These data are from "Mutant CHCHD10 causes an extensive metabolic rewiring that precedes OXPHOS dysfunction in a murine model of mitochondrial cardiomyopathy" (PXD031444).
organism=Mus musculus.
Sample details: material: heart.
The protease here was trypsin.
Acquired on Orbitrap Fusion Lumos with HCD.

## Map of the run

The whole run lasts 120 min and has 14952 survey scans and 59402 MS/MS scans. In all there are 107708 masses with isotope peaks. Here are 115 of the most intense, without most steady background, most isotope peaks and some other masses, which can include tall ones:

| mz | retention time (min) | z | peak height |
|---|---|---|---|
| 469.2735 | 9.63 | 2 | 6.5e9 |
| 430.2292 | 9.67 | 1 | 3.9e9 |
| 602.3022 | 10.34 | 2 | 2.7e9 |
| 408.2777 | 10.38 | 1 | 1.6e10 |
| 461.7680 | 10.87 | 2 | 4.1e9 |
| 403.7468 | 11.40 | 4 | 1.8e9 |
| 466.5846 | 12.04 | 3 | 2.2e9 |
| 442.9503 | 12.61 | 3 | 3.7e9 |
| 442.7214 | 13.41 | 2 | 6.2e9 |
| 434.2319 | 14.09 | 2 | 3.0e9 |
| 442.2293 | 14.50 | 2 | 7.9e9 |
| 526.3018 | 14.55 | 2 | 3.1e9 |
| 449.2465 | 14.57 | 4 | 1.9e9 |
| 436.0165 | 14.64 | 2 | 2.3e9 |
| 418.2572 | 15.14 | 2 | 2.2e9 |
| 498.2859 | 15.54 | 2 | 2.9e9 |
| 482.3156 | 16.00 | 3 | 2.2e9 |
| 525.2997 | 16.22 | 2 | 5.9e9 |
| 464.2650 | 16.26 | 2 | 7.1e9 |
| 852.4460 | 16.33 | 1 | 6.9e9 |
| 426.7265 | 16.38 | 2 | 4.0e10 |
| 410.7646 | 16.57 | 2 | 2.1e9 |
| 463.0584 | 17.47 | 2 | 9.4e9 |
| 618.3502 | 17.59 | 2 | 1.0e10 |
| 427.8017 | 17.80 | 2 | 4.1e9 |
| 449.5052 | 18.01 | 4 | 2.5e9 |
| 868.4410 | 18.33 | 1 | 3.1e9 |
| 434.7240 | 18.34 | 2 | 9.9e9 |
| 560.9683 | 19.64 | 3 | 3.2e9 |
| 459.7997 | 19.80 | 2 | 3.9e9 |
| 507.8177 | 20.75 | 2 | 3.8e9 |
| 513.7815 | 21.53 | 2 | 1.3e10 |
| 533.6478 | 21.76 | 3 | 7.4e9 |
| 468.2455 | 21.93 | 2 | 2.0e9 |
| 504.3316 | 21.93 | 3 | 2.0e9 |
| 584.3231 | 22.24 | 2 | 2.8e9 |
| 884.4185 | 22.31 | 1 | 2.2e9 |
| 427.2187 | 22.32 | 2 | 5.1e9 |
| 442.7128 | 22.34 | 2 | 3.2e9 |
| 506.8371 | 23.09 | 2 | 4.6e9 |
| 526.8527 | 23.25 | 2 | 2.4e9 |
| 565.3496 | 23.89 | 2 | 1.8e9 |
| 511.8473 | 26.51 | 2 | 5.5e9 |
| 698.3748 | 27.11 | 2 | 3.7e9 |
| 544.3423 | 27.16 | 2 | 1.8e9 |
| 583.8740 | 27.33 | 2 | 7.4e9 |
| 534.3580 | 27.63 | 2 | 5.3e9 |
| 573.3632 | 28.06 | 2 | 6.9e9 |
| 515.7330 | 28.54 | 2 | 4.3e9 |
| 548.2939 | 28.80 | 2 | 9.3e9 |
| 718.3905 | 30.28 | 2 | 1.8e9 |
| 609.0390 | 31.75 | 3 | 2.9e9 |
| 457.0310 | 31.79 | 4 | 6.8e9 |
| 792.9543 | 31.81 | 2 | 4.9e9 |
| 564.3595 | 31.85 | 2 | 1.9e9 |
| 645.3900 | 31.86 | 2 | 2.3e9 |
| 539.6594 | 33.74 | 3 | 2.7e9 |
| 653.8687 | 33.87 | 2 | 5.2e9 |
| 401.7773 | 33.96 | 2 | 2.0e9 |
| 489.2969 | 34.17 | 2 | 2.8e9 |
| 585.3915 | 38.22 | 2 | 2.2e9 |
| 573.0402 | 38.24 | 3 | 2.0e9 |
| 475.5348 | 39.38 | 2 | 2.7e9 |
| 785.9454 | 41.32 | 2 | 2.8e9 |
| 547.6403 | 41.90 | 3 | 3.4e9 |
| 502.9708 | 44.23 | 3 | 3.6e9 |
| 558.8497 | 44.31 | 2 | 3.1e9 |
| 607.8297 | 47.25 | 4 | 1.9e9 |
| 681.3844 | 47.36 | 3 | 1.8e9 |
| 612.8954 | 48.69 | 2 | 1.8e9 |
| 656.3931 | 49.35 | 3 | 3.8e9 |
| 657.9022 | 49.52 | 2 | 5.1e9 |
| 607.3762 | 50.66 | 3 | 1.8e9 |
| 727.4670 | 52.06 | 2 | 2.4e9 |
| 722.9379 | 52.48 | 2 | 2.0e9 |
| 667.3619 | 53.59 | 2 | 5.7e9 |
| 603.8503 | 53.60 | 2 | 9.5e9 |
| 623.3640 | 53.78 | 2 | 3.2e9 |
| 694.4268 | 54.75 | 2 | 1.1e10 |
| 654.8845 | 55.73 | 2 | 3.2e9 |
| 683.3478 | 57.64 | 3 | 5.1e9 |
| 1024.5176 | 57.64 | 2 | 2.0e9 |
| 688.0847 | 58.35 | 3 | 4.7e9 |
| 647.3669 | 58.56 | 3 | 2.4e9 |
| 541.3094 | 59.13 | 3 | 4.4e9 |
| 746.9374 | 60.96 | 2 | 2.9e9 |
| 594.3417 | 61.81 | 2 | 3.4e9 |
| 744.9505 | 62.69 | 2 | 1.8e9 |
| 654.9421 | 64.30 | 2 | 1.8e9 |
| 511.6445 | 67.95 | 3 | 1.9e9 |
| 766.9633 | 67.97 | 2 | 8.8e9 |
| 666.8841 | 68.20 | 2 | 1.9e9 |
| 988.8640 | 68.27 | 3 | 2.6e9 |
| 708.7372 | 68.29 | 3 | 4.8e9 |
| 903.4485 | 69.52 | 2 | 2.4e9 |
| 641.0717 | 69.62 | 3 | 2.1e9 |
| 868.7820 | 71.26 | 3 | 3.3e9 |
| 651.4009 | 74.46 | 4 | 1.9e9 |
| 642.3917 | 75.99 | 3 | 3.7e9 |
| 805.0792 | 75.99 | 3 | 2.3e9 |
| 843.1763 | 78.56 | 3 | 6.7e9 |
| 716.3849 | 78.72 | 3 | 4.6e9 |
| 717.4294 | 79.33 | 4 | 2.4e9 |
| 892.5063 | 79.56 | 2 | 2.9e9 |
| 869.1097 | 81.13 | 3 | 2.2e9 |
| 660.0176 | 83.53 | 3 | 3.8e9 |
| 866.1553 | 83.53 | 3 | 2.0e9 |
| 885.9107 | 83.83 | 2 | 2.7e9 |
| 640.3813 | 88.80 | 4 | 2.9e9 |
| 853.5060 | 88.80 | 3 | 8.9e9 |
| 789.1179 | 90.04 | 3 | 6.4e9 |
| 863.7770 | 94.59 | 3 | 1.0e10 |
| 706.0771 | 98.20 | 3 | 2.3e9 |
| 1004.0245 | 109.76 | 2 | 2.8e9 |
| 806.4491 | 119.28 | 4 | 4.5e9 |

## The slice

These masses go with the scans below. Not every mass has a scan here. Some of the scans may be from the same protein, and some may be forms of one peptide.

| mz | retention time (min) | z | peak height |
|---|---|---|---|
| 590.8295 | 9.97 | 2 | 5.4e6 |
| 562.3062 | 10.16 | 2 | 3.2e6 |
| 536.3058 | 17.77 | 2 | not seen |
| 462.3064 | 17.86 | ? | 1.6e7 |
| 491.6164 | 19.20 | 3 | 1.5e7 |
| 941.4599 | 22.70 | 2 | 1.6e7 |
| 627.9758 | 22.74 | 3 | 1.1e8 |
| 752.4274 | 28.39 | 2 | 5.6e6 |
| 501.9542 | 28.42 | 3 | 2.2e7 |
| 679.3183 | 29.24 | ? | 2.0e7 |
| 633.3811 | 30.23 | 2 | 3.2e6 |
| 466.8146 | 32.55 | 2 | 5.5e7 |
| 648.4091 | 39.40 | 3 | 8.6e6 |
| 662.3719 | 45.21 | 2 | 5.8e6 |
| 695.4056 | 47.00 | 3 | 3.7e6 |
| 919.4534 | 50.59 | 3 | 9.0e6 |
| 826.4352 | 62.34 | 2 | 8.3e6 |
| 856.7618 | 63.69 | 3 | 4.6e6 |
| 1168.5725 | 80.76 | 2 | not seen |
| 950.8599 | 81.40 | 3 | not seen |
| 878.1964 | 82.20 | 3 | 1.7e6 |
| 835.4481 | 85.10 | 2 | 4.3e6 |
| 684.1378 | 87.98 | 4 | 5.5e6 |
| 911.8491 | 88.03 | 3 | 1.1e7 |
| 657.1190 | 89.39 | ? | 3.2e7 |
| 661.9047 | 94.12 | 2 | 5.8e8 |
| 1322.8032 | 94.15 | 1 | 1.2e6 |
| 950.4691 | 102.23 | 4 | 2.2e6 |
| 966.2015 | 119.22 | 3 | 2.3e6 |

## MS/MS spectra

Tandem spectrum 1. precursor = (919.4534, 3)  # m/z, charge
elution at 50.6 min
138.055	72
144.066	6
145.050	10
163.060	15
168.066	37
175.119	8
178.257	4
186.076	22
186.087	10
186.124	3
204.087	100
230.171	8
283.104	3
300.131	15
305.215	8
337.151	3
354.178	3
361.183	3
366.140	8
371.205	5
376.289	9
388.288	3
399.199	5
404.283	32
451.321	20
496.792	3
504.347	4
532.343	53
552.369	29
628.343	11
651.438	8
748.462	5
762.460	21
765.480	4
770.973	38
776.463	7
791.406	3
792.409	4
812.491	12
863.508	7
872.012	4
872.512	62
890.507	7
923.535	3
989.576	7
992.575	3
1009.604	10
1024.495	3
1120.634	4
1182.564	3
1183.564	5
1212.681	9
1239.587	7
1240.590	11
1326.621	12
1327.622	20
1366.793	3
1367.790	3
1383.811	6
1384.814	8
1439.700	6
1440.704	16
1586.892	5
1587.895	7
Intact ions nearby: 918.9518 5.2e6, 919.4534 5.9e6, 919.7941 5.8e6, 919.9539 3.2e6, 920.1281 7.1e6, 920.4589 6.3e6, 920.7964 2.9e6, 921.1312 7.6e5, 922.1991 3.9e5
Proposed sequence: unassigned

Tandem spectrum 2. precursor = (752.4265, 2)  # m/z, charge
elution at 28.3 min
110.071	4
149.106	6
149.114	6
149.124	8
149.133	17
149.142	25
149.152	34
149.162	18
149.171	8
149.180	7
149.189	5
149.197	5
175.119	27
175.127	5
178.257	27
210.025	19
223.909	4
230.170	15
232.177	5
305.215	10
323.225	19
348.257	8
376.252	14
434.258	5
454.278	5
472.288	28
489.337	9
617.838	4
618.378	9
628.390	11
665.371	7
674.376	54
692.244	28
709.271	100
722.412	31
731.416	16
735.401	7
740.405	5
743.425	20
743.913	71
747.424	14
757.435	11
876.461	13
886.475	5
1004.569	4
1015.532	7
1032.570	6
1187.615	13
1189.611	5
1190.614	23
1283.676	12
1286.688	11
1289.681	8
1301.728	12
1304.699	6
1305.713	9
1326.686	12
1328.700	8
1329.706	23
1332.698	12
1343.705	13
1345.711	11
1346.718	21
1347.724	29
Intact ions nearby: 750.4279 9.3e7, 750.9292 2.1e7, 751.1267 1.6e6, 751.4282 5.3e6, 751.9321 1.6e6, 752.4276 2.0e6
Proposed sequence: (tmtpro)-ALEEERPSLR
Assignment confidence: 99%
Source protein: Ribonuclease inhibitor (Rnh1, Q91VI7)
Fragment matches:
* 175.119 = y1
* 472.288 = y4
* 628.390 = y5
* 757.435 = y6
* 886.475 = y7
* 376.252 = b1
* 489.337 = b2
* 618.378 = b3
* 747.424 = b4
* 876.461 = b5
* 1032.570 = b6
* 665.371 = b9++
* 454.278 = y4-H2O
* 740.405 = y6-NH3
* 348.257 = a1
* 1004.569 = a6
* 743.425 = prec-H2O++
* 743.913 = prec-NH3++
* 305.215 = cleaved tag

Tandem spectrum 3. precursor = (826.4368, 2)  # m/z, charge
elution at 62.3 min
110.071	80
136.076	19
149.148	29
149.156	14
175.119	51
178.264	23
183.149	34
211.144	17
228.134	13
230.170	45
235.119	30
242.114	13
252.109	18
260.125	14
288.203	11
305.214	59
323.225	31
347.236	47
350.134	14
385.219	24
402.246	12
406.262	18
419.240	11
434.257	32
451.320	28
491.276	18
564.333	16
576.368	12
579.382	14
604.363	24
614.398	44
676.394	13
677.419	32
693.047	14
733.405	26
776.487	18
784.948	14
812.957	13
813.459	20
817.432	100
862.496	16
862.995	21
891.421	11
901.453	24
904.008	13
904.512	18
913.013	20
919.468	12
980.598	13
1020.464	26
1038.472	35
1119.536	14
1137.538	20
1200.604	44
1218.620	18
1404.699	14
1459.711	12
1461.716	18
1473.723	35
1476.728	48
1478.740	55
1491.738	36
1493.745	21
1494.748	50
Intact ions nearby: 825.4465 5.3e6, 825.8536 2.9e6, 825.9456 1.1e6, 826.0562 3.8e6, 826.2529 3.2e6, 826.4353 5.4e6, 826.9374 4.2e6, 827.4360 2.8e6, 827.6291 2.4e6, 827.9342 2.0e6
Proposed sequence: (tmtpro)-ADLEM(ox)QIENLR
Assignment confidence: 75%
Source protein: Keratin, type I cytoskeletal 16 (Krt16, Q9Z2K1) (or a close relative), a common contaminant, if the peptide is right
Fragment matches:
* 175.119 = y1
* 288.203 = y2
* 402.246 = y3
* 919.468 = y7
* 491.276 = b2
* 604.363 = b3
* 733.405 = b4
* 385.219 = y3-NH3
* 901.453 = y7-H2O
* 576.368 = a3
* 817.432 = prec-H2O++
* 305.214 = cleaved tag

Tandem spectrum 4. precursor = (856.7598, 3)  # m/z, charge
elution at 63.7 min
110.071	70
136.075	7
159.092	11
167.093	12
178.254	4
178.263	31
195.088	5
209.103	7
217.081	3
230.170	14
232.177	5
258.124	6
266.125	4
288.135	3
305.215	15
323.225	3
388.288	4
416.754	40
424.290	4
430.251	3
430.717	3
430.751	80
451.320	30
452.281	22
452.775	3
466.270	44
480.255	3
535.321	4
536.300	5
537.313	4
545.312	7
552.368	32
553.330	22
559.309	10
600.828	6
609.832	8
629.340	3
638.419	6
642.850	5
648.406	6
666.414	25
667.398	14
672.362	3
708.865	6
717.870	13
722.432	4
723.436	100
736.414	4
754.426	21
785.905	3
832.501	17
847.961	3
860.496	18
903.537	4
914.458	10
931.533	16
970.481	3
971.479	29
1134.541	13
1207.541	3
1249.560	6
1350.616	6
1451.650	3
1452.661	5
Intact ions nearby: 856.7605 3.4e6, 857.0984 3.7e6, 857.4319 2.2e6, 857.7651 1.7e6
Proposed sequence: (tmtpro)-FTIGHAWTTDYGC(cam)SDTK(tmtpro)
Assignment confidence: 99%
Source protein: Prolyl endopeptidase (Prep, Q9QUR6)
Fragment matches:
* 451.320 = y1
* 552.368 = y2
* 667.398 = y3
* 754.426 = y4
* 914.458 = y5
* 971.479 = y6
* 1134.541 = y7
* 1249.560 = y8
* 1350.616 = y9
* 452.281 = b1
* 553.330 = b2
* 666.414 = b3
* 723.436 = b4
* 860.496 = b5
* 430.751 = b5++
* 931.533 = b6
* 466.270 = b6++
* 559.309 = b7++
* 609.832 = b8++
* 717.870 = b10++
* 736.414 = y4-H2O
* 535.321 = b2-H2O
* 648.406 = b3-H2O
* 600.828 = b8-H2O++
* 708.865 = b10-H2O++
* 424.290 = a1
* 638.419 = a3
* 832.501 = a5
* 903.537 = a6
* 167.093 = int. GH-CO
* 195.088 = int. GH
* 209.103 = int. HA
* 217.081 = int. TD
* 258.124 = int. AW
* 266.125 = int. GHA
* 288.135 = int. WT
* 110.071 = imm(H)
* 136.075 = imm(Y)
* 159.092 = imm(W)
* 305.215 = cleaved tag

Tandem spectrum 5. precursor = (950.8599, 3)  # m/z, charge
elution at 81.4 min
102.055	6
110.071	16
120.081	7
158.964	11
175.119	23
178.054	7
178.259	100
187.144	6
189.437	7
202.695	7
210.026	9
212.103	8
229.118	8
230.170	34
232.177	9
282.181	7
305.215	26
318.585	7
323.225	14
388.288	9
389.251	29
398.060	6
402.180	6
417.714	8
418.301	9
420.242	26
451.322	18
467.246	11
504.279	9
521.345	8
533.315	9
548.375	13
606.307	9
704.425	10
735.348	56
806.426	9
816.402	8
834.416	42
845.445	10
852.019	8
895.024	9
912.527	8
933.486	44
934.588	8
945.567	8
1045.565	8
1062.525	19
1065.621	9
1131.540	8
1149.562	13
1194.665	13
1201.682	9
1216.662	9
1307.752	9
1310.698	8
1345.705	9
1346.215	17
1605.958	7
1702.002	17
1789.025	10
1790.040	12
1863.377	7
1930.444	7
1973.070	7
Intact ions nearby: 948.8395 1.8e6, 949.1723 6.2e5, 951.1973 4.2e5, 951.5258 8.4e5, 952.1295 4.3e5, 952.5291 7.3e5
Proposed sequence: (tmtpro)-DGEEVVESPALLLEK(tmtpro)EDTIR
Assignment confidence: 99%
Source protein: Obscurin-like protein 1 (Obsl1, D3YYU8)
Fragment matches:
* 175.119 = y1
* 389.251 = y3
* 504.279 = y4
* 1065.621 = y6
* 533.315 = y6++
* 1194.665 = y7
* 1307.752 = y8
* 1702.002 = y12
* 1789.025 = y13
* 895.024 = y13++
* 420.242 = b1
* 606.307 = b3
* 735.348 = b4
* 834.416 = b5
* 933.486 = b6
* 1062.525 = b7
* 1149.562 = b8
* 816.402 = b5-H2O
* 1131.540 = b8-H2O
* 806.426 = a5
* 229.118 = int. EV
* 282.181 = int. PAL
* 102.055 = imm(E)
* 305.215 = cleaved tag
* 1790.040 = y13 M+1

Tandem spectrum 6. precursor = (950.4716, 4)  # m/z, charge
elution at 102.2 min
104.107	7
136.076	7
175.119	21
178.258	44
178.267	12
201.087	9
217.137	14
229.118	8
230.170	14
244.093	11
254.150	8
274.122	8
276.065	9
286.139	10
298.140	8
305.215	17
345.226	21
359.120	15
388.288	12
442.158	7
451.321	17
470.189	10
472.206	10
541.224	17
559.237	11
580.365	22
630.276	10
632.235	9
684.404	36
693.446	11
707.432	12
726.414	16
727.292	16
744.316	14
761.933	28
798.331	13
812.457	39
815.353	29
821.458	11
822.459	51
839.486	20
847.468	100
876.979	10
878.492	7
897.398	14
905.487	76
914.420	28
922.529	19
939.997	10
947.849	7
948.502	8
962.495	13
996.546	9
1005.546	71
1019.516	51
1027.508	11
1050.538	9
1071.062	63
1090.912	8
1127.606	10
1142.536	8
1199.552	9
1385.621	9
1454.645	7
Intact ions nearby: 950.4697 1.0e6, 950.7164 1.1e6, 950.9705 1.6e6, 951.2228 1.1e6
Proposed sequence: AEGSDVANAVLDGADC(cam)IMLSGETAK(tmtpro)GDYPLEAVR
Assignment confidence: 99%
Source protein: Pyruvate kinase PKM (Pkm, P52480)
Fragment matches:
* 175.119 = y1
* 345.226 = y3
* 684.404 = y6
* 847.468 = y7
* 962.495 = y8
* 1019.516 = y9
* 726.414 = y10++
* 761.933 = y11++
* 812.457 = y12++
* 876.979 = y13++
* 905.487 = y14++
* 1005.546 = y16++
* 1071.062 = y17++
* 1127.606 = y18++
* 201.087 = b2
* 559.237 = b6
* 630.276 = b7
* 744.316 = b8
* 815.353 = b9
* 914.420 = b10
* 1027.508 = b11
* 1142.536 = b12
* 1199.552 = b13
* 1385.621 = b15
* 939.997 = y15-H2O++
* 996.546 = y16-H2O++
* 442.158 = b5-H2O
* 541.224 = b6-H2O
* 727.292 = b8-NH3
* 798.331 = b9-NH3
* 897.398 = b10-NH3
* 229.118 = int. LD
* 244.093 = int. DGA
* 274.122 = int. C(cam)I
* 276.065 = int. DC(cam)
* 286.139 = int. DVA
* 359.120 = int. DGAD
* 136.076 = imm(Y)
* 305.215 = cleaved tag

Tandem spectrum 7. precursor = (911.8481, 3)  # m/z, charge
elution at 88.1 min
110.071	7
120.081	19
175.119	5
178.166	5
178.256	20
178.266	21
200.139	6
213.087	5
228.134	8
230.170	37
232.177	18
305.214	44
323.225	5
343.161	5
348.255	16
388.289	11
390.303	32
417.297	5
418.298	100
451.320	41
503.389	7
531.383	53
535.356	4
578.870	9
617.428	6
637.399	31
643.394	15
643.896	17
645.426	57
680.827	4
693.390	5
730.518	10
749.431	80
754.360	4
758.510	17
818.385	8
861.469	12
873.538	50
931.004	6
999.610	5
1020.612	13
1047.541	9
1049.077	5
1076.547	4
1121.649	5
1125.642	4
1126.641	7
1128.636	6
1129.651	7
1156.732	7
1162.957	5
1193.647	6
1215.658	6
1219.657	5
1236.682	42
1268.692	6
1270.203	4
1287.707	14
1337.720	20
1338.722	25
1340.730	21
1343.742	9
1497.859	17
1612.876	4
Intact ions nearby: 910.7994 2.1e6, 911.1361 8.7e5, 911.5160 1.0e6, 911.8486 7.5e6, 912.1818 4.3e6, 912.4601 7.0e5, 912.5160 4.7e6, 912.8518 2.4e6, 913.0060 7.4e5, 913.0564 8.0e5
Proposed sequence: (tmtpro)-LINIDFTDPDESK(tmtpro)WK(tmtpro)
Assignment confidence: 99%
Source protein: Prolyl endopeptidase (Prep, Q9QUR6)
Fragment matches:
* 451.320 = y1
* 637.399 = y2
* 535.356 = y3++
* 1156.732 = y4
* 578.870 = y4++
* 643.394 = y5++
* 1497.859 = y7
* 749.431 = y7++
* 1612.876 = y8
* 931.004 = y10++
* 418.298 = b1
* 531.383 = b2
* 645.426 = b3
* 758.510 = b4
* 873.538 = b5
* 1020.612 = b6
* 1121.649 = b7
* 1236.682 = b8
* 1049.077 = b13++
* 1219.657 = b8-NH3
* 390.303 = a1
* 503.389 = a2
* 617.428 = a3
* 730.518 = a4
* 200.139 = int. IN-CO
* 213.087 = int. DP
* 228.134 = int. IN
* 343.161 = int. NID
* 861.469 = int. PDESK(tmtpro)
* 1047.541 = int. PDESK(tmtpro)W
* 120.081 = imm(F)
* 305.214 = cleaved tag
* 643.896 = y5++ M+1

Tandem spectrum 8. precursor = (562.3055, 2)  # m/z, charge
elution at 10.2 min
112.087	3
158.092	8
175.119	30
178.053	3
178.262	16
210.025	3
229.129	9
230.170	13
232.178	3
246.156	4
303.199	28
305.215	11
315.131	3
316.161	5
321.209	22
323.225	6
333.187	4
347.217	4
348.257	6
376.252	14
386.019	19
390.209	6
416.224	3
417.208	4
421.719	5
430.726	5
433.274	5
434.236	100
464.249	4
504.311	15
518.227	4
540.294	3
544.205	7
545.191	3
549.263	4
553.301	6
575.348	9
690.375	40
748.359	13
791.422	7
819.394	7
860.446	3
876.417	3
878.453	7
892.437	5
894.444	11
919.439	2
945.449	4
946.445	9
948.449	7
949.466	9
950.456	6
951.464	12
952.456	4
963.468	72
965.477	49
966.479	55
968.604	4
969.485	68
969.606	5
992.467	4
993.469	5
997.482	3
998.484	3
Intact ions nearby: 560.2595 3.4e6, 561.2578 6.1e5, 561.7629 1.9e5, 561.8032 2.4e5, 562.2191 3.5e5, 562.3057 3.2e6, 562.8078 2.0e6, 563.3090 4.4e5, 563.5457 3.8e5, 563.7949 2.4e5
Proposed sequence: (tmtpro)-AGAADTSAR
Assignment confidence: 99%
Source protein: Obscurin-like protein 1 (Obsl1, D3YYU8)
Fragment matches:
* 175.119 = y1
* 246.156 = y2
* 333.187 = y3
* 434.236 = y4
* 549.263 = y5
* 748.359 = y8
* 376.252 = b1
* 433.274 = b2
* 504.311 = b3
* 575.348 = b4
* 690.375 = b5
* 791.422 = b6
* 878.453 = b7
* 158.092 = y1-NH3
* 229.129 = y2-NH3
* 316.161 = y3-NH3
* 416.224 = y4-H2O
* 417.208 = y4-NH3
* 860.446 = b7-H2O
* 348.257 = a1
* 553.301 = prec-H2O++
* 315.131 = int. GAAD
* 112.087 = imm(R-NH3)
* 305.215 = cleaved tag

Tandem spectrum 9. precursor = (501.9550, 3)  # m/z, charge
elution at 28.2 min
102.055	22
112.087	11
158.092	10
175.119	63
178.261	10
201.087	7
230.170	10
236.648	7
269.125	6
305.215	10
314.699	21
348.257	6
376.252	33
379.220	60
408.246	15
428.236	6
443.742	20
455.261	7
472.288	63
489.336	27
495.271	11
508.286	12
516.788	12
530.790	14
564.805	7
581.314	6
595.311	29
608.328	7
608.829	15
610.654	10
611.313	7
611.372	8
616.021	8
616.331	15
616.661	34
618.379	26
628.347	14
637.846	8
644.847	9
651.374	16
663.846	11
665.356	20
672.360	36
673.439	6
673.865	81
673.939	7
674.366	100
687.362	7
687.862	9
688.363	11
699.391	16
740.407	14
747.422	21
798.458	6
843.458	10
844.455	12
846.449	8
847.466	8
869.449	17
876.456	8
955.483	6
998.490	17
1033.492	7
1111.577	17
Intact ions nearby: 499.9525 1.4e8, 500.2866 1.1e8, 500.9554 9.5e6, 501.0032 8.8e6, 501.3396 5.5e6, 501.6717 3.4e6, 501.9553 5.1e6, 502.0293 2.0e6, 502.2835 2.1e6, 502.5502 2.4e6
The same neutral mass as scan 2, at another charge and at about the same time. Shared peaks include that scan's b1, b2, b3, b4, b5, y1 and y4.
Proposed sequence: (tmtpro)-ALEEERPSLR
Assignment confidence: 99%
Source protein: Ribonuclease inhibitor (Rnh1, Q91VI7)
Fragment matches:
* 175.119 = y1
* 472.288 = y4
* 236.648 = y4++
* 314.699 = y5++
* 379.220 = y6++
* 443.742 = y7++
* 564.805 = y9++
* 376.252 = b1
* 489.336 = b2
* 618.379 = b3
* 747.422 = b4
* 876.456 = b5
* 516.788 = b6++
* 608.829 = b8++
* 158.092 = y1-NH3
* 455.261 = y4-NH3
* 740.407 = y6-NH3
* 869.449 = y7-NH3
* 998.490 = y8-NH3
* 1111.577 = y9-NH3
* 348.257 = a1
* 102.055 = imm(E)
* 112.087 = imm(R-NH3)
* 305.215 = cleaved tag

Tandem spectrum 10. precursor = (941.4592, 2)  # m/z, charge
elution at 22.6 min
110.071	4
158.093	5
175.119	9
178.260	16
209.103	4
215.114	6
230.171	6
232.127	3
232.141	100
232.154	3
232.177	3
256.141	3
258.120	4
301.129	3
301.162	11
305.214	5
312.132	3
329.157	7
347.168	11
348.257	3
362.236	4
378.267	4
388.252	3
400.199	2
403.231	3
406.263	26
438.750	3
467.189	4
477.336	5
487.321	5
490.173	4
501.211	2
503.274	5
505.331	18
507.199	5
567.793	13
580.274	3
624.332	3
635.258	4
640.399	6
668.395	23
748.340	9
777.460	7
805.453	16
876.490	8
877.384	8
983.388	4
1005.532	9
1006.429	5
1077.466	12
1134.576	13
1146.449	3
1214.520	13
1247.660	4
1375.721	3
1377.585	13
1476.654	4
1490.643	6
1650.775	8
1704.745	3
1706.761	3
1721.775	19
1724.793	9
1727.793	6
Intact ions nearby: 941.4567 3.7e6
Proposed sequence: (tmtpro)-TVYHAEEIQC(cam)N(deam)GR
Assignment confidence: 99%
Source protein: Cysteine and glycine-rich protein 3 (Csrp3, P50462)
Fragment matches:
* 175.119 = y1
* 232.141 = y2
* 347.168 = y3
* 507.199 = y4
* 635.258 = y5
* 748.340 = y6
* 877.384 = y7
* 1006.429 = y8
* 1077.466 = y9
* 1214.520 = y10
* 1377.585 = y11
* 1476.654 = y12
* 406.263 = b1
* 505.331 = b2
* 668.395 = b3
* 805.453 = b4
* 876.490 = b5
* 1005.532 = b6
* 503.274 = b6++
* 1134.576 = b7
* 567.793 = b7++
* 1247.660 = b8
* 624.332 = b8++
* 1375.721 = b9
* 1650.775 = b11
* 158.093 = y1-NH3
* 215.114 = y2-NH3
* 329.157 = y3-H2O
* 490.173 = y4-NH3
* 487.321 = b2-H2O
* 378.267 = a1
* 477.336 = a2
* 640.399 = a3
* 777.460 = a4
* 209.103 = int. HA
* 301.129 = int. YH
* 400.199 = int. VYH
* 467.189 = int. HAEE
* 501.211 = int. YHAE
* 110.071 = imm(H)
* 305.214 = cleaved tag

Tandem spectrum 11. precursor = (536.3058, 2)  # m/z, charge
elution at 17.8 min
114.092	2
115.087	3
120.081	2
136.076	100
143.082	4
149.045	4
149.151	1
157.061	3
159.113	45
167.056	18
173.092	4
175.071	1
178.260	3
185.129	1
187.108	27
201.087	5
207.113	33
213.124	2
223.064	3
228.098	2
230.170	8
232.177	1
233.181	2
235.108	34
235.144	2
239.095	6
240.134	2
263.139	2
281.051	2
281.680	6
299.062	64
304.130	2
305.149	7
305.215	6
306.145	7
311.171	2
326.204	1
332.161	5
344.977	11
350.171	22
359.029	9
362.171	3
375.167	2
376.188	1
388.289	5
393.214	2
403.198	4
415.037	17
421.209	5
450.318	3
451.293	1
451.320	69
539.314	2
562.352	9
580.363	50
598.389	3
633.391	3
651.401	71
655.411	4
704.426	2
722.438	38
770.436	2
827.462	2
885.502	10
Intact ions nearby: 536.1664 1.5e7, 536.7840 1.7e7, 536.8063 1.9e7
Proposed sequence: SVYAAEK(tmtpro)
Assignment confidence: 98%
Source protein: Cysteine and glycine-rich protein 3 (Csrp3, P50462) (or a close relative)
Fragment matches:
* 451.320 = y1
* 580.363 = y2
* 651.401 = y3
* 722.438 = y4
* 885.502 = y5
* 187.108 = b2
* 350.171 = b3
* 421.209 = b4
* 562.352 = y2-H2O
* 633.391 = y3-H2O
* 704.426 = y4-H2O
* 332.161 = b3-H2O
* 403.198 = b4-H2O
* 159.113 = a2
* 393.214 = a4
* 115.087 = int. AA-CO
* 143.082 = int. AA
* 173.092 = int. AE-CO
* 201.087 = int. AE
* 207.113 = int. YA-CO
* 235.108 = int. YA
* 235.144 = int. VY-CO
* 263.139 = int. VY
* 306.145 = int. YAA
* 136.076 = imm(Y)
* 305.215 = cleaved tag

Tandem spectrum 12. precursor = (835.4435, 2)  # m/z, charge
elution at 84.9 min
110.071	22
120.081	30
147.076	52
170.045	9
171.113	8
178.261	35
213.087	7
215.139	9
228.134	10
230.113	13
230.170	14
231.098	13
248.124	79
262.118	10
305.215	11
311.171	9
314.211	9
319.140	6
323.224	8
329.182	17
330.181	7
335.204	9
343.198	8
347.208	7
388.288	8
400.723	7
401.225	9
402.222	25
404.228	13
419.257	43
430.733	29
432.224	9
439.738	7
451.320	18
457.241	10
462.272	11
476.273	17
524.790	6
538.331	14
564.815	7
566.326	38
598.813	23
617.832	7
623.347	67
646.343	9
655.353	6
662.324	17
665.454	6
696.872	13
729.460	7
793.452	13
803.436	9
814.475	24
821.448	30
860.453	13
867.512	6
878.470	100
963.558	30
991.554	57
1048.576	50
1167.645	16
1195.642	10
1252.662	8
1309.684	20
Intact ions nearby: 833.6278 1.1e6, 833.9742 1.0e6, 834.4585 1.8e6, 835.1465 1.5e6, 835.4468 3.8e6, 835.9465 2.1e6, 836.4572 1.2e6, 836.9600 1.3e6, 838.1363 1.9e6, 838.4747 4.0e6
Proposed sequence: (tmtpro)-NFGPTGIGFGGLTQ
Assignment confidence: 90%
Source protein: Cysteine and glycine-rich protein 3 (Csrp3, P50462)
Fragment matches:
* 147.076 = y1
* 248.124 = y2
* 419.257 = b1
* 566.326 = b2
* 623.347 = b3
* 821.448 = b5
* 878.470 = b6
* 991.554 = b7
* 1048.576 = b8
* 1195.642 = b9
* 1252.662 = b10
* 1309.684 = b11
* 230.113 = y2-H2O
* 231.098 = y2-NH3
* 343.198 = y3-H2O
* 457.241 = y5-H2O
* 803.436 = b5-H2O
* 860.453 = b6-H2O
* 538.331 = a2
* 793.452 = a5
* 963.558 = a7
* 1167.645 = a9
* 171.113 = int. GI
* 215.139 = int. LT
* 228.134 = int. GIG
* 262.118 = int. GFG
* 319.140 = int. GFGG
* 329.182 = int. TGIG
* 120.081 = imm(F)
* 305.215 = cleaved tag

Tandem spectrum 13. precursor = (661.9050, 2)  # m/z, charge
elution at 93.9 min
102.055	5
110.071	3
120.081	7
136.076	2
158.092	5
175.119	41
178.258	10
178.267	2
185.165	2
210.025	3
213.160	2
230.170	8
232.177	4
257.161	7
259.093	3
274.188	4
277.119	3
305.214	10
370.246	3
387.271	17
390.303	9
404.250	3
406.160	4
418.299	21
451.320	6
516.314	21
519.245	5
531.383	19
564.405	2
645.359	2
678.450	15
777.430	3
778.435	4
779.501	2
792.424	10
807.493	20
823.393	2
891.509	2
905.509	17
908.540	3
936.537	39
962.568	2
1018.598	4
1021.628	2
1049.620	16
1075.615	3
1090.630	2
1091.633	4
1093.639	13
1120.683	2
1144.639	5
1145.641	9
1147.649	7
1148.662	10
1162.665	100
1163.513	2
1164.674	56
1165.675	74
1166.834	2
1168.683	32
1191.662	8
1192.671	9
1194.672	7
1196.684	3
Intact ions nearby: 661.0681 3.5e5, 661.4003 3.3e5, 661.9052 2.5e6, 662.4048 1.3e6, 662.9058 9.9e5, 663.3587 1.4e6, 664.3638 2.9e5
Proposed sequence: (tmtpro)-LLFEELVR
Assignment confidence: 99%
Source protein: a variant or close relative of Pyruvate kinase PKM (Pkm, P52480)
Fragment matches:
* 175.119 = y1
* 274.188 = y2
* 387.271 = y3
* 516.314 = y4
* 645.359 = y5
* 792.424 = y6
* 905.509 = y7
* 418.299 = b1
* 531.383 = b2
* 678.450 = b3
* 807.493 = b4
* 936.537 = b5
* 1049.620 = b6
* 158.092 = y1-NH3
* 257.161 = y2-NH3
* 370.246 = y3-NH3
* 390.303 = a1
* 779.501 = a4
* 908.540 = a5
* 1021.628 = a6
* 406.160 = int. FEE
* 519.245 = int. LFEE
* 102.055 = imm(E)
* 120.081 = imm(F)
* 305.214 = cleaved tag

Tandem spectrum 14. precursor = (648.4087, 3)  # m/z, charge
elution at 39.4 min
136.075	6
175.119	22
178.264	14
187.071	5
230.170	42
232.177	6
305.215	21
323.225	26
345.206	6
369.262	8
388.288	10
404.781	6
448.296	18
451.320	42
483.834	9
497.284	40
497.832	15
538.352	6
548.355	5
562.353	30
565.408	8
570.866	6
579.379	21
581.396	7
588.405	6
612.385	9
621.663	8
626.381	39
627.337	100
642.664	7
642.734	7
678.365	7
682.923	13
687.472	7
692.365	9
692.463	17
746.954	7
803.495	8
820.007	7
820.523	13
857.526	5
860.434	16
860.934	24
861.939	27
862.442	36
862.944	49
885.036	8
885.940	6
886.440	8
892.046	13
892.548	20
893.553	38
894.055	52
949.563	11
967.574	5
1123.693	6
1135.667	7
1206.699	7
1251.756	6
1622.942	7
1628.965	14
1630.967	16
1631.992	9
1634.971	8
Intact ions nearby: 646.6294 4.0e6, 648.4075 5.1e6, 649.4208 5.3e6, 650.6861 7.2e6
Proposed sequence: (tmtpro)-K(tmtpro)ASVEQLQK(tmtpro)
Assignment confidence: 99%
Source protein: Peptide-N(4)-(N-acetyl-beta-glucosaminyl)asparagine amidase (Ngly1, Q9JI78)
Fragment matches:
* 451.320 = y1
* 579.379 = y2
* 692.463 = y3
* 820.523 = y4
* 949.563 = y5
* 1135.667 = y7
* 1206.699 = y8
* 369.262 = b1++
* 404.781 = b2++
* 448.296 = b3++
* 497.832 = b4++
* 1123.693 = b5
* 562.353 = b5++
* 1251.756 = b6
* 626.381 = b6++
* 682.923 = b7++
* 746.954 = b8++
* 803.495 = y4-NH3
* 642.734 = prec-NH3+++
* 305.215 = cleaved tag

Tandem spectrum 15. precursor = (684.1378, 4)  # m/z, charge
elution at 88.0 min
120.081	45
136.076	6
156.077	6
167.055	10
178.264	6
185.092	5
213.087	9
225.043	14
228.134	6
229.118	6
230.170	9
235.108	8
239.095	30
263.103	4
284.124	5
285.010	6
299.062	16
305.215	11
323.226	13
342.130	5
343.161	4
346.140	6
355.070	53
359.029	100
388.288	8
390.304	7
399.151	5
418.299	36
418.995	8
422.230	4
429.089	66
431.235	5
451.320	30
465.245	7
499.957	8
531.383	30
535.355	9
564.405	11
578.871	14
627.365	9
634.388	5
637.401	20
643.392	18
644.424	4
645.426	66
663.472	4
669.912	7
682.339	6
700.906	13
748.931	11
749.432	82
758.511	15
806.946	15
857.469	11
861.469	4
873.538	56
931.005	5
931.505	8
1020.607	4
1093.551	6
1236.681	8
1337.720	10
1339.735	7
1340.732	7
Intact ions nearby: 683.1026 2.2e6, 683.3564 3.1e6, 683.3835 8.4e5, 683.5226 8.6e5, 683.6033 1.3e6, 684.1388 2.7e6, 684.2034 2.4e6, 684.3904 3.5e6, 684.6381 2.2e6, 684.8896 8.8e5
The same neutral mass as scan 7, in a different charge state and at about the same time. Shared peaks include that scan's b8, y1, y2, y3++, y4++, y5++, y7++ and y10++.
Proposed sequence: (tmtpro)-LINIDFTDPDESK(tmtpro)WK(tmtpro)
Assignment confidence: 99%
Source protein: Prolyl endopeptidase (Prep, Q9QUR6)
Fragment matches:
* 451.320 = y1
* 637.401 = y2
* 535.355 = y3++
* 578.871 = y4++
* 643.392 = y5++
* 700.906 = y6++
* 749.432 = y7++
* 499.957 = y7+++
* 806.946 = y8++
* 857.469 = y9++
* 931.005 = y10++
* 418.299 = b1
* 531.383 = b2
* 645.426 = b3
* 758.511 = b4
* 873.538 = b5
* 1020.607 = b6
* 1236.681 = b8
* 634.388 = y5-H2O++
* 390.304 = a1
* 185.092 = int. DP-CO
* 213.087 = int. DP
* 228.134 = int. IN
* 229.118 = int. ID
* 235.108 = int. DF-CO
* 263.103 = int. DF
* 342.130 = int. PDE
* 343.161 = int. NID
* 861.469 = int. PDESK(tmtpro)
* 120.081 = imm(F)
* 305.215 = cleaved tag
* 931.505 = y10++ M+1

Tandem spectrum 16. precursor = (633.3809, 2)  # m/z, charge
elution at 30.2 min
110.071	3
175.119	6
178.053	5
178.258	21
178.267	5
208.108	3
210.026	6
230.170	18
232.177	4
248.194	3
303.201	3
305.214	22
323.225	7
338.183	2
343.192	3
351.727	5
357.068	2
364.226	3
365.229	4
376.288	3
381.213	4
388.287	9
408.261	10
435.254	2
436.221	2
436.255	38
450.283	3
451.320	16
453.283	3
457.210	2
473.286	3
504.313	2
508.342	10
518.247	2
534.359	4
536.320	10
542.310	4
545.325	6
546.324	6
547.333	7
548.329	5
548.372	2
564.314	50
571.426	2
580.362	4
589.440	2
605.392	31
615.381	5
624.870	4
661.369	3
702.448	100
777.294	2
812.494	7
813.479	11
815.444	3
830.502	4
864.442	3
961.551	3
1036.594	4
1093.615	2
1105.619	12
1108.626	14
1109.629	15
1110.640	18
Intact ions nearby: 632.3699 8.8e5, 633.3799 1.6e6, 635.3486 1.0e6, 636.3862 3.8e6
Proposed sequence: (tmtpro)-MAGPGPK(tmtpro)
Assignment confidence: 50%
Fragment matches:
* 451.320 = y1
* 548.372 = y2
* 605.392 = y3
* 702.448 = y4
* 351.727 = y4++
* 830.502 = y6
* 436.255 = b1
* 564.314 = b3
* 661.369 = b4
* 815.444 = b6
* 813.479 = y6-NH3
* 408.261 = a1
* 536.320 = a3
* 624.870 = prec-NH3++
* 305.214 = cleaved tag

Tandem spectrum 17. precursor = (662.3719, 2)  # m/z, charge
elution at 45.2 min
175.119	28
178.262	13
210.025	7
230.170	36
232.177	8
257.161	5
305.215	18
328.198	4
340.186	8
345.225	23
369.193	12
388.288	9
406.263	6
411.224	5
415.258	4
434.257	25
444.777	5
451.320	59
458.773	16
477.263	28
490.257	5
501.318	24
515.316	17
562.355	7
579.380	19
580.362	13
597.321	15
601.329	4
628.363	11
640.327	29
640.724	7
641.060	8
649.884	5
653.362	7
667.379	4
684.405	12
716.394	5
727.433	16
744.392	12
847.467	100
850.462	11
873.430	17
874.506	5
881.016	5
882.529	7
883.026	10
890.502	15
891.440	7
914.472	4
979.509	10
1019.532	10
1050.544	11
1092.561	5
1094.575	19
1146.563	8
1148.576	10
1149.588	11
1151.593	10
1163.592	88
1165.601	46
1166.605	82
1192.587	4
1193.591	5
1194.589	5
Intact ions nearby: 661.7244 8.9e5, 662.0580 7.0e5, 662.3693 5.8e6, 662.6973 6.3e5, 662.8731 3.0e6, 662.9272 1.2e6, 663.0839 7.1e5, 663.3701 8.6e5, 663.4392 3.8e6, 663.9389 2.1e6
Against scan 6, the neutral mass is about 2475.13 Da lighter. Shared peaks include that scan's y1, y3, y6 and y7.
Proposed sequence: (tmtpro)-GDYPLEAVR
Assignment confidence: 90%
Source protein: Pyruvate kinase PKM (Pkm, P52480)
Fragment matches:
* 175.119 = y1
* 345.225 = y3
* 684.405 = y6
* 847.467 = y7
* 477.263 = b2
* 640.327 = b3
* 850.462 = b5
* 979.509 = b6
* 1050.544 = b7
* 257.161 = y2-NH3
* 328.198 = y3-NH3
* 667.379 = y6-NH3
* 653.362 = prec-H2O++
* 340.186 = int. PLE
* 411.224 = int. PLEA
* 305.215 = cleaved tag

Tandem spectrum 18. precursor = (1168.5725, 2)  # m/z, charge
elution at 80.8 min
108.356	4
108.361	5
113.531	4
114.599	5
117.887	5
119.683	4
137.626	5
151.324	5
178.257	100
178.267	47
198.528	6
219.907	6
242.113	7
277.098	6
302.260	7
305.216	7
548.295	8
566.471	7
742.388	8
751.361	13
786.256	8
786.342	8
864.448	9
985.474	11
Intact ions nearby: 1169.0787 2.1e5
Proposed sequence: (tmtpro)-ENIDIEAFDNEYGLAYR
Assignment confidence: 60%
Source protein: DENN domain-containing protein 4C (Dennd4c, A6H8H2), if the peptide is right
Fragment matches:
* 742.388 = y6
* 985.474 = y8
* 548.295 = b2
* 305.216 = cleaved tag

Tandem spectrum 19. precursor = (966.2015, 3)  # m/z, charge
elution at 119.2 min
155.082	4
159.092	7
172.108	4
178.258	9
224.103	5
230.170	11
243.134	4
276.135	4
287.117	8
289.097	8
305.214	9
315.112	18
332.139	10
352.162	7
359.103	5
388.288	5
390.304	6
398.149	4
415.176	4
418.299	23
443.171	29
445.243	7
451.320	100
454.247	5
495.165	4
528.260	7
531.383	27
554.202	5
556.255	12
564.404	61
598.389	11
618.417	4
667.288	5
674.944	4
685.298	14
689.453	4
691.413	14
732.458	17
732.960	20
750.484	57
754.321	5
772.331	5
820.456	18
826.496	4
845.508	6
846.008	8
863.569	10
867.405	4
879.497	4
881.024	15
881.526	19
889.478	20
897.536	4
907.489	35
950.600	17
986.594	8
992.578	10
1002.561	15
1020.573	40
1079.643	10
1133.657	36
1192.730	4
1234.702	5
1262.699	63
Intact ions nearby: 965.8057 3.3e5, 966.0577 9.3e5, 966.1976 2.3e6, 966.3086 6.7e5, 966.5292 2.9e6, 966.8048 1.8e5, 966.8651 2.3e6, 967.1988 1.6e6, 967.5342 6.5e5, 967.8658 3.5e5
Proposed sequence: (tmtpro)-LLC(cam)ESLLEPGC(cam)QLESLWIK(tmtpro)
Assignment confidence: 99%
Source protein: Ribonuclease inhibitor (Rnh1, Q91VI7)
Fragment matches:
* 451.320 = y1
* 564.404 = y2
* 750.484 = y3
* 863.569 = y4
* 950.600 = y5
* 1079.643 = y6
* 1192.730 = y7
* 418.299 = b1
* 531.383 = b2
* 691.413 = b3
* 820.456 = b4
* 907.489 = b5
* 1020.573 = b6
* 1133.657 = b7
* 1262.699 = b8
* 889.478 = b5-H2O
* 1002.561 = b6-H2O
* 390.304 = a1
* 879.497 = a5
* 992.578 = a6
* 1234.702 = a8
* 155.082 = int. PG
* 243.134 = int. LE
* 289.097 = int. C(cam)Q
* 315.112 = int. PGC(cam)
* 443.171 = int. PGC(cam)Q
* 556.255 = int. PGC(cam)QL
* 685.298 = int. PGC(cam)QLE
* 159.092 = imm(W)
* 305.214 = cleaved tag

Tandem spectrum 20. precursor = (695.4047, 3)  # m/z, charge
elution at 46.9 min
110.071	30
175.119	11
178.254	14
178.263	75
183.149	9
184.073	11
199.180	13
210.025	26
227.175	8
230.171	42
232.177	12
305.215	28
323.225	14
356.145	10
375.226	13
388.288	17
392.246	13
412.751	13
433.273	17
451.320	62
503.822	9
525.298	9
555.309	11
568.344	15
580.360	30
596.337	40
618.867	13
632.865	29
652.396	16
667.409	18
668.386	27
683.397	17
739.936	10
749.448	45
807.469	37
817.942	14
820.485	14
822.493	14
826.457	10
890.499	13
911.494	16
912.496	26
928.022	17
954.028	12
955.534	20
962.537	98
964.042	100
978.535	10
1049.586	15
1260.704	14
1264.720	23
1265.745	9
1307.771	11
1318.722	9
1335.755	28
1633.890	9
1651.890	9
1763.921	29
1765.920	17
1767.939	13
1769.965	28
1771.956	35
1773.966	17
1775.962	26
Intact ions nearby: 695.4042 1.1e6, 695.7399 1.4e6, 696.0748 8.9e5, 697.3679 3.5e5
Proposed sequence: (tmtpro)-SYLRPITEAPSNK(tmtpro)
Assignment confidence: 99%
Source protein: DENN domain-containing protein 4C (Dennd4c, A6H8H2)
Fragment matches:
* 451.320 = y1
* 652.396 = y3
* 749.448 = y4
* 375.226 = y4++
* 820.485 = y5
* 1260.704 = y9
* 392.246 = b1
* 555.309 = b2
* 412.751 = b4++
* 568.344 = b7++
* 1264.720 = b8
* 632.865 = b8++
* 1335.755 = b9
* 1633.890 = b12
* 807.469 = b4-NH3
* 1318.722 = b9-NH3
* 1307.771 = a9
* 305.215 = cleaved tag

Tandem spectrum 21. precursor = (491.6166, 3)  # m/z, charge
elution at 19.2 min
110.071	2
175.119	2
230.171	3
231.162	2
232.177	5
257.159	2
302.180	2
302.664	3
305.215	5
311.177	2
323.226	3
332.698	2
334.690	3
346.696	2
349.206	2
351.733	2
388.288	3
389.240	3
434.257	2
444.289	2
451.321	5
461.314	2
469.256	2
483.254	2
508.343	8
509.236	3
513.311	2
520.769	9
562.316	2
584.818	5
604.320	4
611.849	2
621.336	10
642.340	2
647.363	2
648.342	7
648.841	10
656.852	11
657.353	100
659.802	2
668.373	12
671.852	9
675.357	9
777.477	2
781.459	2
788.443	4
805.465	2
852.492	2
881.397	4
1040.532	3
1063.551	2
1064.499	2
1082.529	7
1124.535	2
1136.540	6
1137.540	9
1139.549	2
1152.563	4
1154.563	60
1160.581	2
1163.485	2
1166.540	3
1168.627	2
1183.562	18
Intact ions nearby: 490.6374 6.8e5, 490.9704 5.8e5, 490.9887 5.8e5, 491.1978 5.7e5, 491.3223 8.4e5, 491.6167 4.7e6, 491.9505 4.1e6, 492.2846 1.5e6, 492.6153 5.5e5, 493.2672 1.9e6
Proposed sequence: (tmtpro)-RC(cam)AIC(cam)GK(tmtpro)
Assignment confidence: 99%
Source protein: Cysteine and glycine-rich protein 3 (Csrp3, P50462)
Fragment matches:
* 451.321 = y1
* 508.343 = y2
* 668.373 = y3
* 334.690 = y3++
* 781.459 = y4
* 852.492 = y5
* 461.314 = b1
* 231.162 = b1++
* 311.177 = b2++
* 346.696 = b3++
* 805.465 = b4
* 483.254 = b5++
* 604.320 = b2-NH3
* 302.664 = b2-NH3++
* 675.357 = b3-NH3
* 788.443 = b4-NH3
* 777.477 = a4
* 305.215 = cleaved tag

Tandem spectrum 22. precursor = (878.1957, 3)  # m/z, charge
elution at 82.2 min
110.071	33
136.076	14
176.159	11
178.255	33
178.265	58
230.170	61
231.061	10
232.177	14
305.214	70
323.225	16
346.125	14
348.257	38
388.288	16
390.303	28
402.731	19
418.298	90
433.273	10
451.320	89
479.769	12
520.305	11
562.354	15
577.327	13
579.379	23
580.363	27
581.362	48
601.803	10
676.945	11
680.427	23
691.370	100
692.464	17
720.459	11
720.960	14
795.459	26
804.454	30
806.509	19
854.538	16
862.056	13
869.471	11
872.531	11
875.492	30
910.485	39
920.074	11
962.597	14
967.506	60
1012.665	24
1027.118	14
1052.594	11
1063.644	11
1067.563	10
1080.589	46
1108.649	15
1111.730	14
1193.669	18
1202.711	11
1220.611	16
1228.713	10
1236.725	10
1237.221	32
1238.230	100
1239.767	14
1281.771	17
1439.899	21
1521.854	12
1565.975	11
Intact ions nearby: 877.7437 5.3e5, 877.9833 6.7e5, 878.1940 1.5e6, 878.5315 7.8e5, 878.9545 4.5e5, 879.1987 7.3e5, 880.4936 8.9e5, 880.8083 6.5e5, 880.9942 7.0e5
Proposed sequence: (tmtpro)-IYVDDGLISLQVK(tmtpro)EK(tmtpro)
Assignment confidence: 99%
Source protein: Pyruvate kinase PKM (Pkm, P52480)
Fragment matches:
* 451.320 = y1
* 580.363 = y2
* 1012.665 = y3
* 1111.730 = y4
* 676.945 = y6++
* 1439.899 = y7
* 720.459 = y7++
* 862.056 = y10++
* 418.298 = b1
* 581.362 = b2
* 680.427 = b3
* 795.459 = b4
* 910.485 = b5
* 967.506 = b6
* 1080.589 = b7
* 1193.669 = b8
* 1521.854 = b11
* 1027.118 = b13++
* 562.354 = y2-H2O
* 390.303 = a1
* 1052.594 = a7
* 872.531 = prec-NH3+++
* 136.076 = imm(Y)
* 305.214 = cleaved tag
* 720.960 = y7++ M+1

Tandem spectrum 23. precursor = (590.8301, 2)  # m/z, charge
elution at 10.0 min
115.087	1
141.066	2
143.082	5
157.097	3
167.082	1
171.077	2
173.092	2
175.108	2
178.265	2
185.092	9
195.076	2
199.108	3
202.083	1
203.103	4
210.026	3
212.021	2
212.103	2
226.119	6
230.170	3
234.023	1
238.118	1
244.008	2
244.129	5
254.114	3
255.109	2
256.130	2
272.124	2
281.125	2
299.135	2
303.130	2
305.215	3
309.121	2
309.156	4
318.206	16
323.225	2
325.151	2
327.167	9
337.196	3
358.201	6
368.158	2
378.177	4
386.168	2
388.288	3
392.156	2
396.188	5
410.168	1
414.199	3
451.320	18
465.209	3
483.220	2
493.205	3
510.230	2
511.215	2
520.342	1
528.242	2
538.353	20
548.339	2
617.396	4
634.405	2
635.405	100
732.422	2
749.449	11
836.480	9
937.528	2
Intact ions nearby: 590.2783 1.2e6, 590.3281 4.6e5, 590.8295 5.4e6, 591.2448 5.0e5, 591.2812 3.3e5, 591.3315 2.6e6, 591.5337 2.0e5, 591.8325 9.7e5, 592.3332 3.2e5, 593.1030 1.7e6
Proposed sequence: AATTSNPSK(tmtpro)
Assignment confidence: 99%
Source protein: Cysteine and glycine-rich protein 3 (Csrp3, P50462)
Fragment matches:
* 451.320 = y1
* 538.353 = y2
* 635.405 = y3
* 749.449 = y4
* 836.480 = y5
* 937.528 = y6
* 143.082 = b2
* 244.129 = b3
* 520.342 = y2-H2O
* 617.396 = y3-H2O
* 732.422 = y4-NH3
* 226.119 = b3-H2O
* 327.167 = b4-H2O
* 414.199 = b5-H2O
* 528.242 = b6-H2O
* 115.087 = a2
* 157.097 = int. PS-CO
* 167.082 = int. PS-H2O
* 173.092 = int. AT
* 175.108 = int. TT-CO
* 185.092 = int. PS
* 202.083 = int. SN
* 203.103 = int. TT
* 212.103 = int. NP
* 281.125 = int. SNP-H2O
* 299.135 = int. SNP
* 303.130 = int. TSN
* 386.168 = int. SNPS
* 305.215 = cleaved tag

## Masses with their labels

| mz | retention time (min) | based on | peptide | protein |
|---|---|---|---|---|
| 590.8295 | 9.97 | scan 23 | AATTSNPSK(tmtpro) | Csrp3 |
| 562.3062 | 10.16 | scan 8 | (tmtpro)-AGAADTSAR | Obsl1 |
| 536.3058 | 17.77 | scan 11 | SVYAAEK(tmtpro) | Csrp3 (or a close relative) |
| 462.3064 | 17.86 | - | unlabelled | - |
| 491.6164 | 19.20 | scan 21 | (tmtpro)-RC(cam)AIC(cam)GK(tmtpro) | Csrp3 |
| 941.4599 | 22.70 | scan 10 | (tmtpro)-TVYHAEEIQC(cam)N(deam)GR | Csrp3 |
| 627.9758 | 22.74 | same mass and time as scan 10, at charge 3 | (tmtpro)-TVYHAEEIQC(cam)N(deam)GR | Csrp3 |
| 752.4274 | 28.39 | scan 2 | (tmtpro)-ALEEERPSLR | Rnh1 |
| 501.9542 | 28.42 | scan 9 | (tmtpro)-ALEEERPSLR | Rnh1 |
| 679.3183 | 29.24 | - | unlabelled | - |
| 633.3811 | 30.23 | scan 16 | (tmtpro)-MAGPGPK(tmtpro) (uncertain) | - |
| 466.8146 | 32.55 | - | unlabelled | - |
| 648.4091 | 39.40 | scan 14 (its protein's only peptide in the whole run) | (tmtpro)-K(tmtpro)ASVEQLQK(tmtpro) | Ngly1 (rests on one peptide) |
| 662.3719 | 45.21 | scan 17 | (tmtpro)-GDYPLEAVR | Pkm |
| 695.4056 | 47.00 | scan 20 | (tmtpro)-SYLRPITEAPSNK(tmtpro) | Dennd4c |
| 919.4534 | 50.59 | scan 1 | unlabelled | - |
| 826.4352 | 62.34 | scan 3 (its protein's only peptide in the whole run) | (tmtpro)-ADLEM(ox)QIENLR (uncertain) | Krt16 (or a close relative), a contaminant, if the peptide is right (rests on one peptide) |
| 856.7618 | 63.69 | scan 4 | (tmtpro)-FTIGHAWTTDYGC(cam)SDTK(tmtpro) | Prep |
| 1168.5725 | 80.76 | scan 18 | (tmtpro)-ENIDIEAFDNEYGLAYR (uncertain) | Dennd4c, if the peptide is right |
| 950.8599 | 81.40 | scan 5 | (tmtpro)-DGEEVVESPALLLEK(tmtpro)EDTIR | Obsl1 |
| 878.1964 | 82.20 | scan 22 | (tmtpro)-IYVDDGLISLQVK(tmtpro)EK(tmtpro) | Pkm |
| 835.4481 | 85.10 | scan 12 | (tmtpro)-NFGPTGIGFGGLTQ | Csrp3 |
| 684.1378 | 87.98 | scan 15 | (tmtpro)-LINIDFTDPDESK(tmtpro)WK(tmtpro) | Prep |
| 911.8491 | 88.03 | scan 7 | (tmtpro)-LINIDFTDPDESK(tmtpro)WK(tmtpro) | Prep |
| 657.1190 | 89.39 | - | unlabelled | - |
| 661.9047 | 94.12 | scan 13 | (tmtpro)-LLFEELVR | a variant or close relative of Pkm |
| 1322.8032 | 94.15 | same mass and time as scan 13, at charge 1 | (tmtpro)-LLFEELVR | a variant or close relative of Pkm |
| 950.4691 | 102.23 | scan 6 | AEGSDVANAVLDGADC(cam)IMLSGETAK(tmtpro)GDYPLEAVR | Pkm |
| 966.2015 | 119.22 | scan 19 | (tmtpro)-LLC(cam)ESLLEPGC(cam)QLESLWIK(tmtpro) | Rnh1 |

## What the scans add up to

- Scans 2, 9 and 19: 2 peptides of Ribonuclease inhibitor (Rnh1, Q91VI7). These scans cover residues 298-316 and 444-453 of its 456 residues.
- Scans 4, 7 and 15: 2 peptides of Prolyl endopeptidase (Prep, Q9QUR6). These scans cover residues 313-327 and 589-605 of its 710 residues.
- Scans 5 and 8: 2 peptides of Obscurin-like protein 1 (Obsl1, D3YYU8). These scans cover residues 934-953 and 1341-1349 of its 1804 residues.
- Scans 6, 13, 17 and 22: 4 peptides of Pyruvate kinase PKM (Pkm, P52480) or of its close relatives.
- Scans 10, 11, 12, 21 and 23: 5 peptides of Cysteine and glycine-rich protein 3 (Csrp3, P50462). These scans cover residues 16-28, 101-109, 126-132, 146-152 and 175-188 of its 194 residues. 1 of the peptides could also come from a close relative.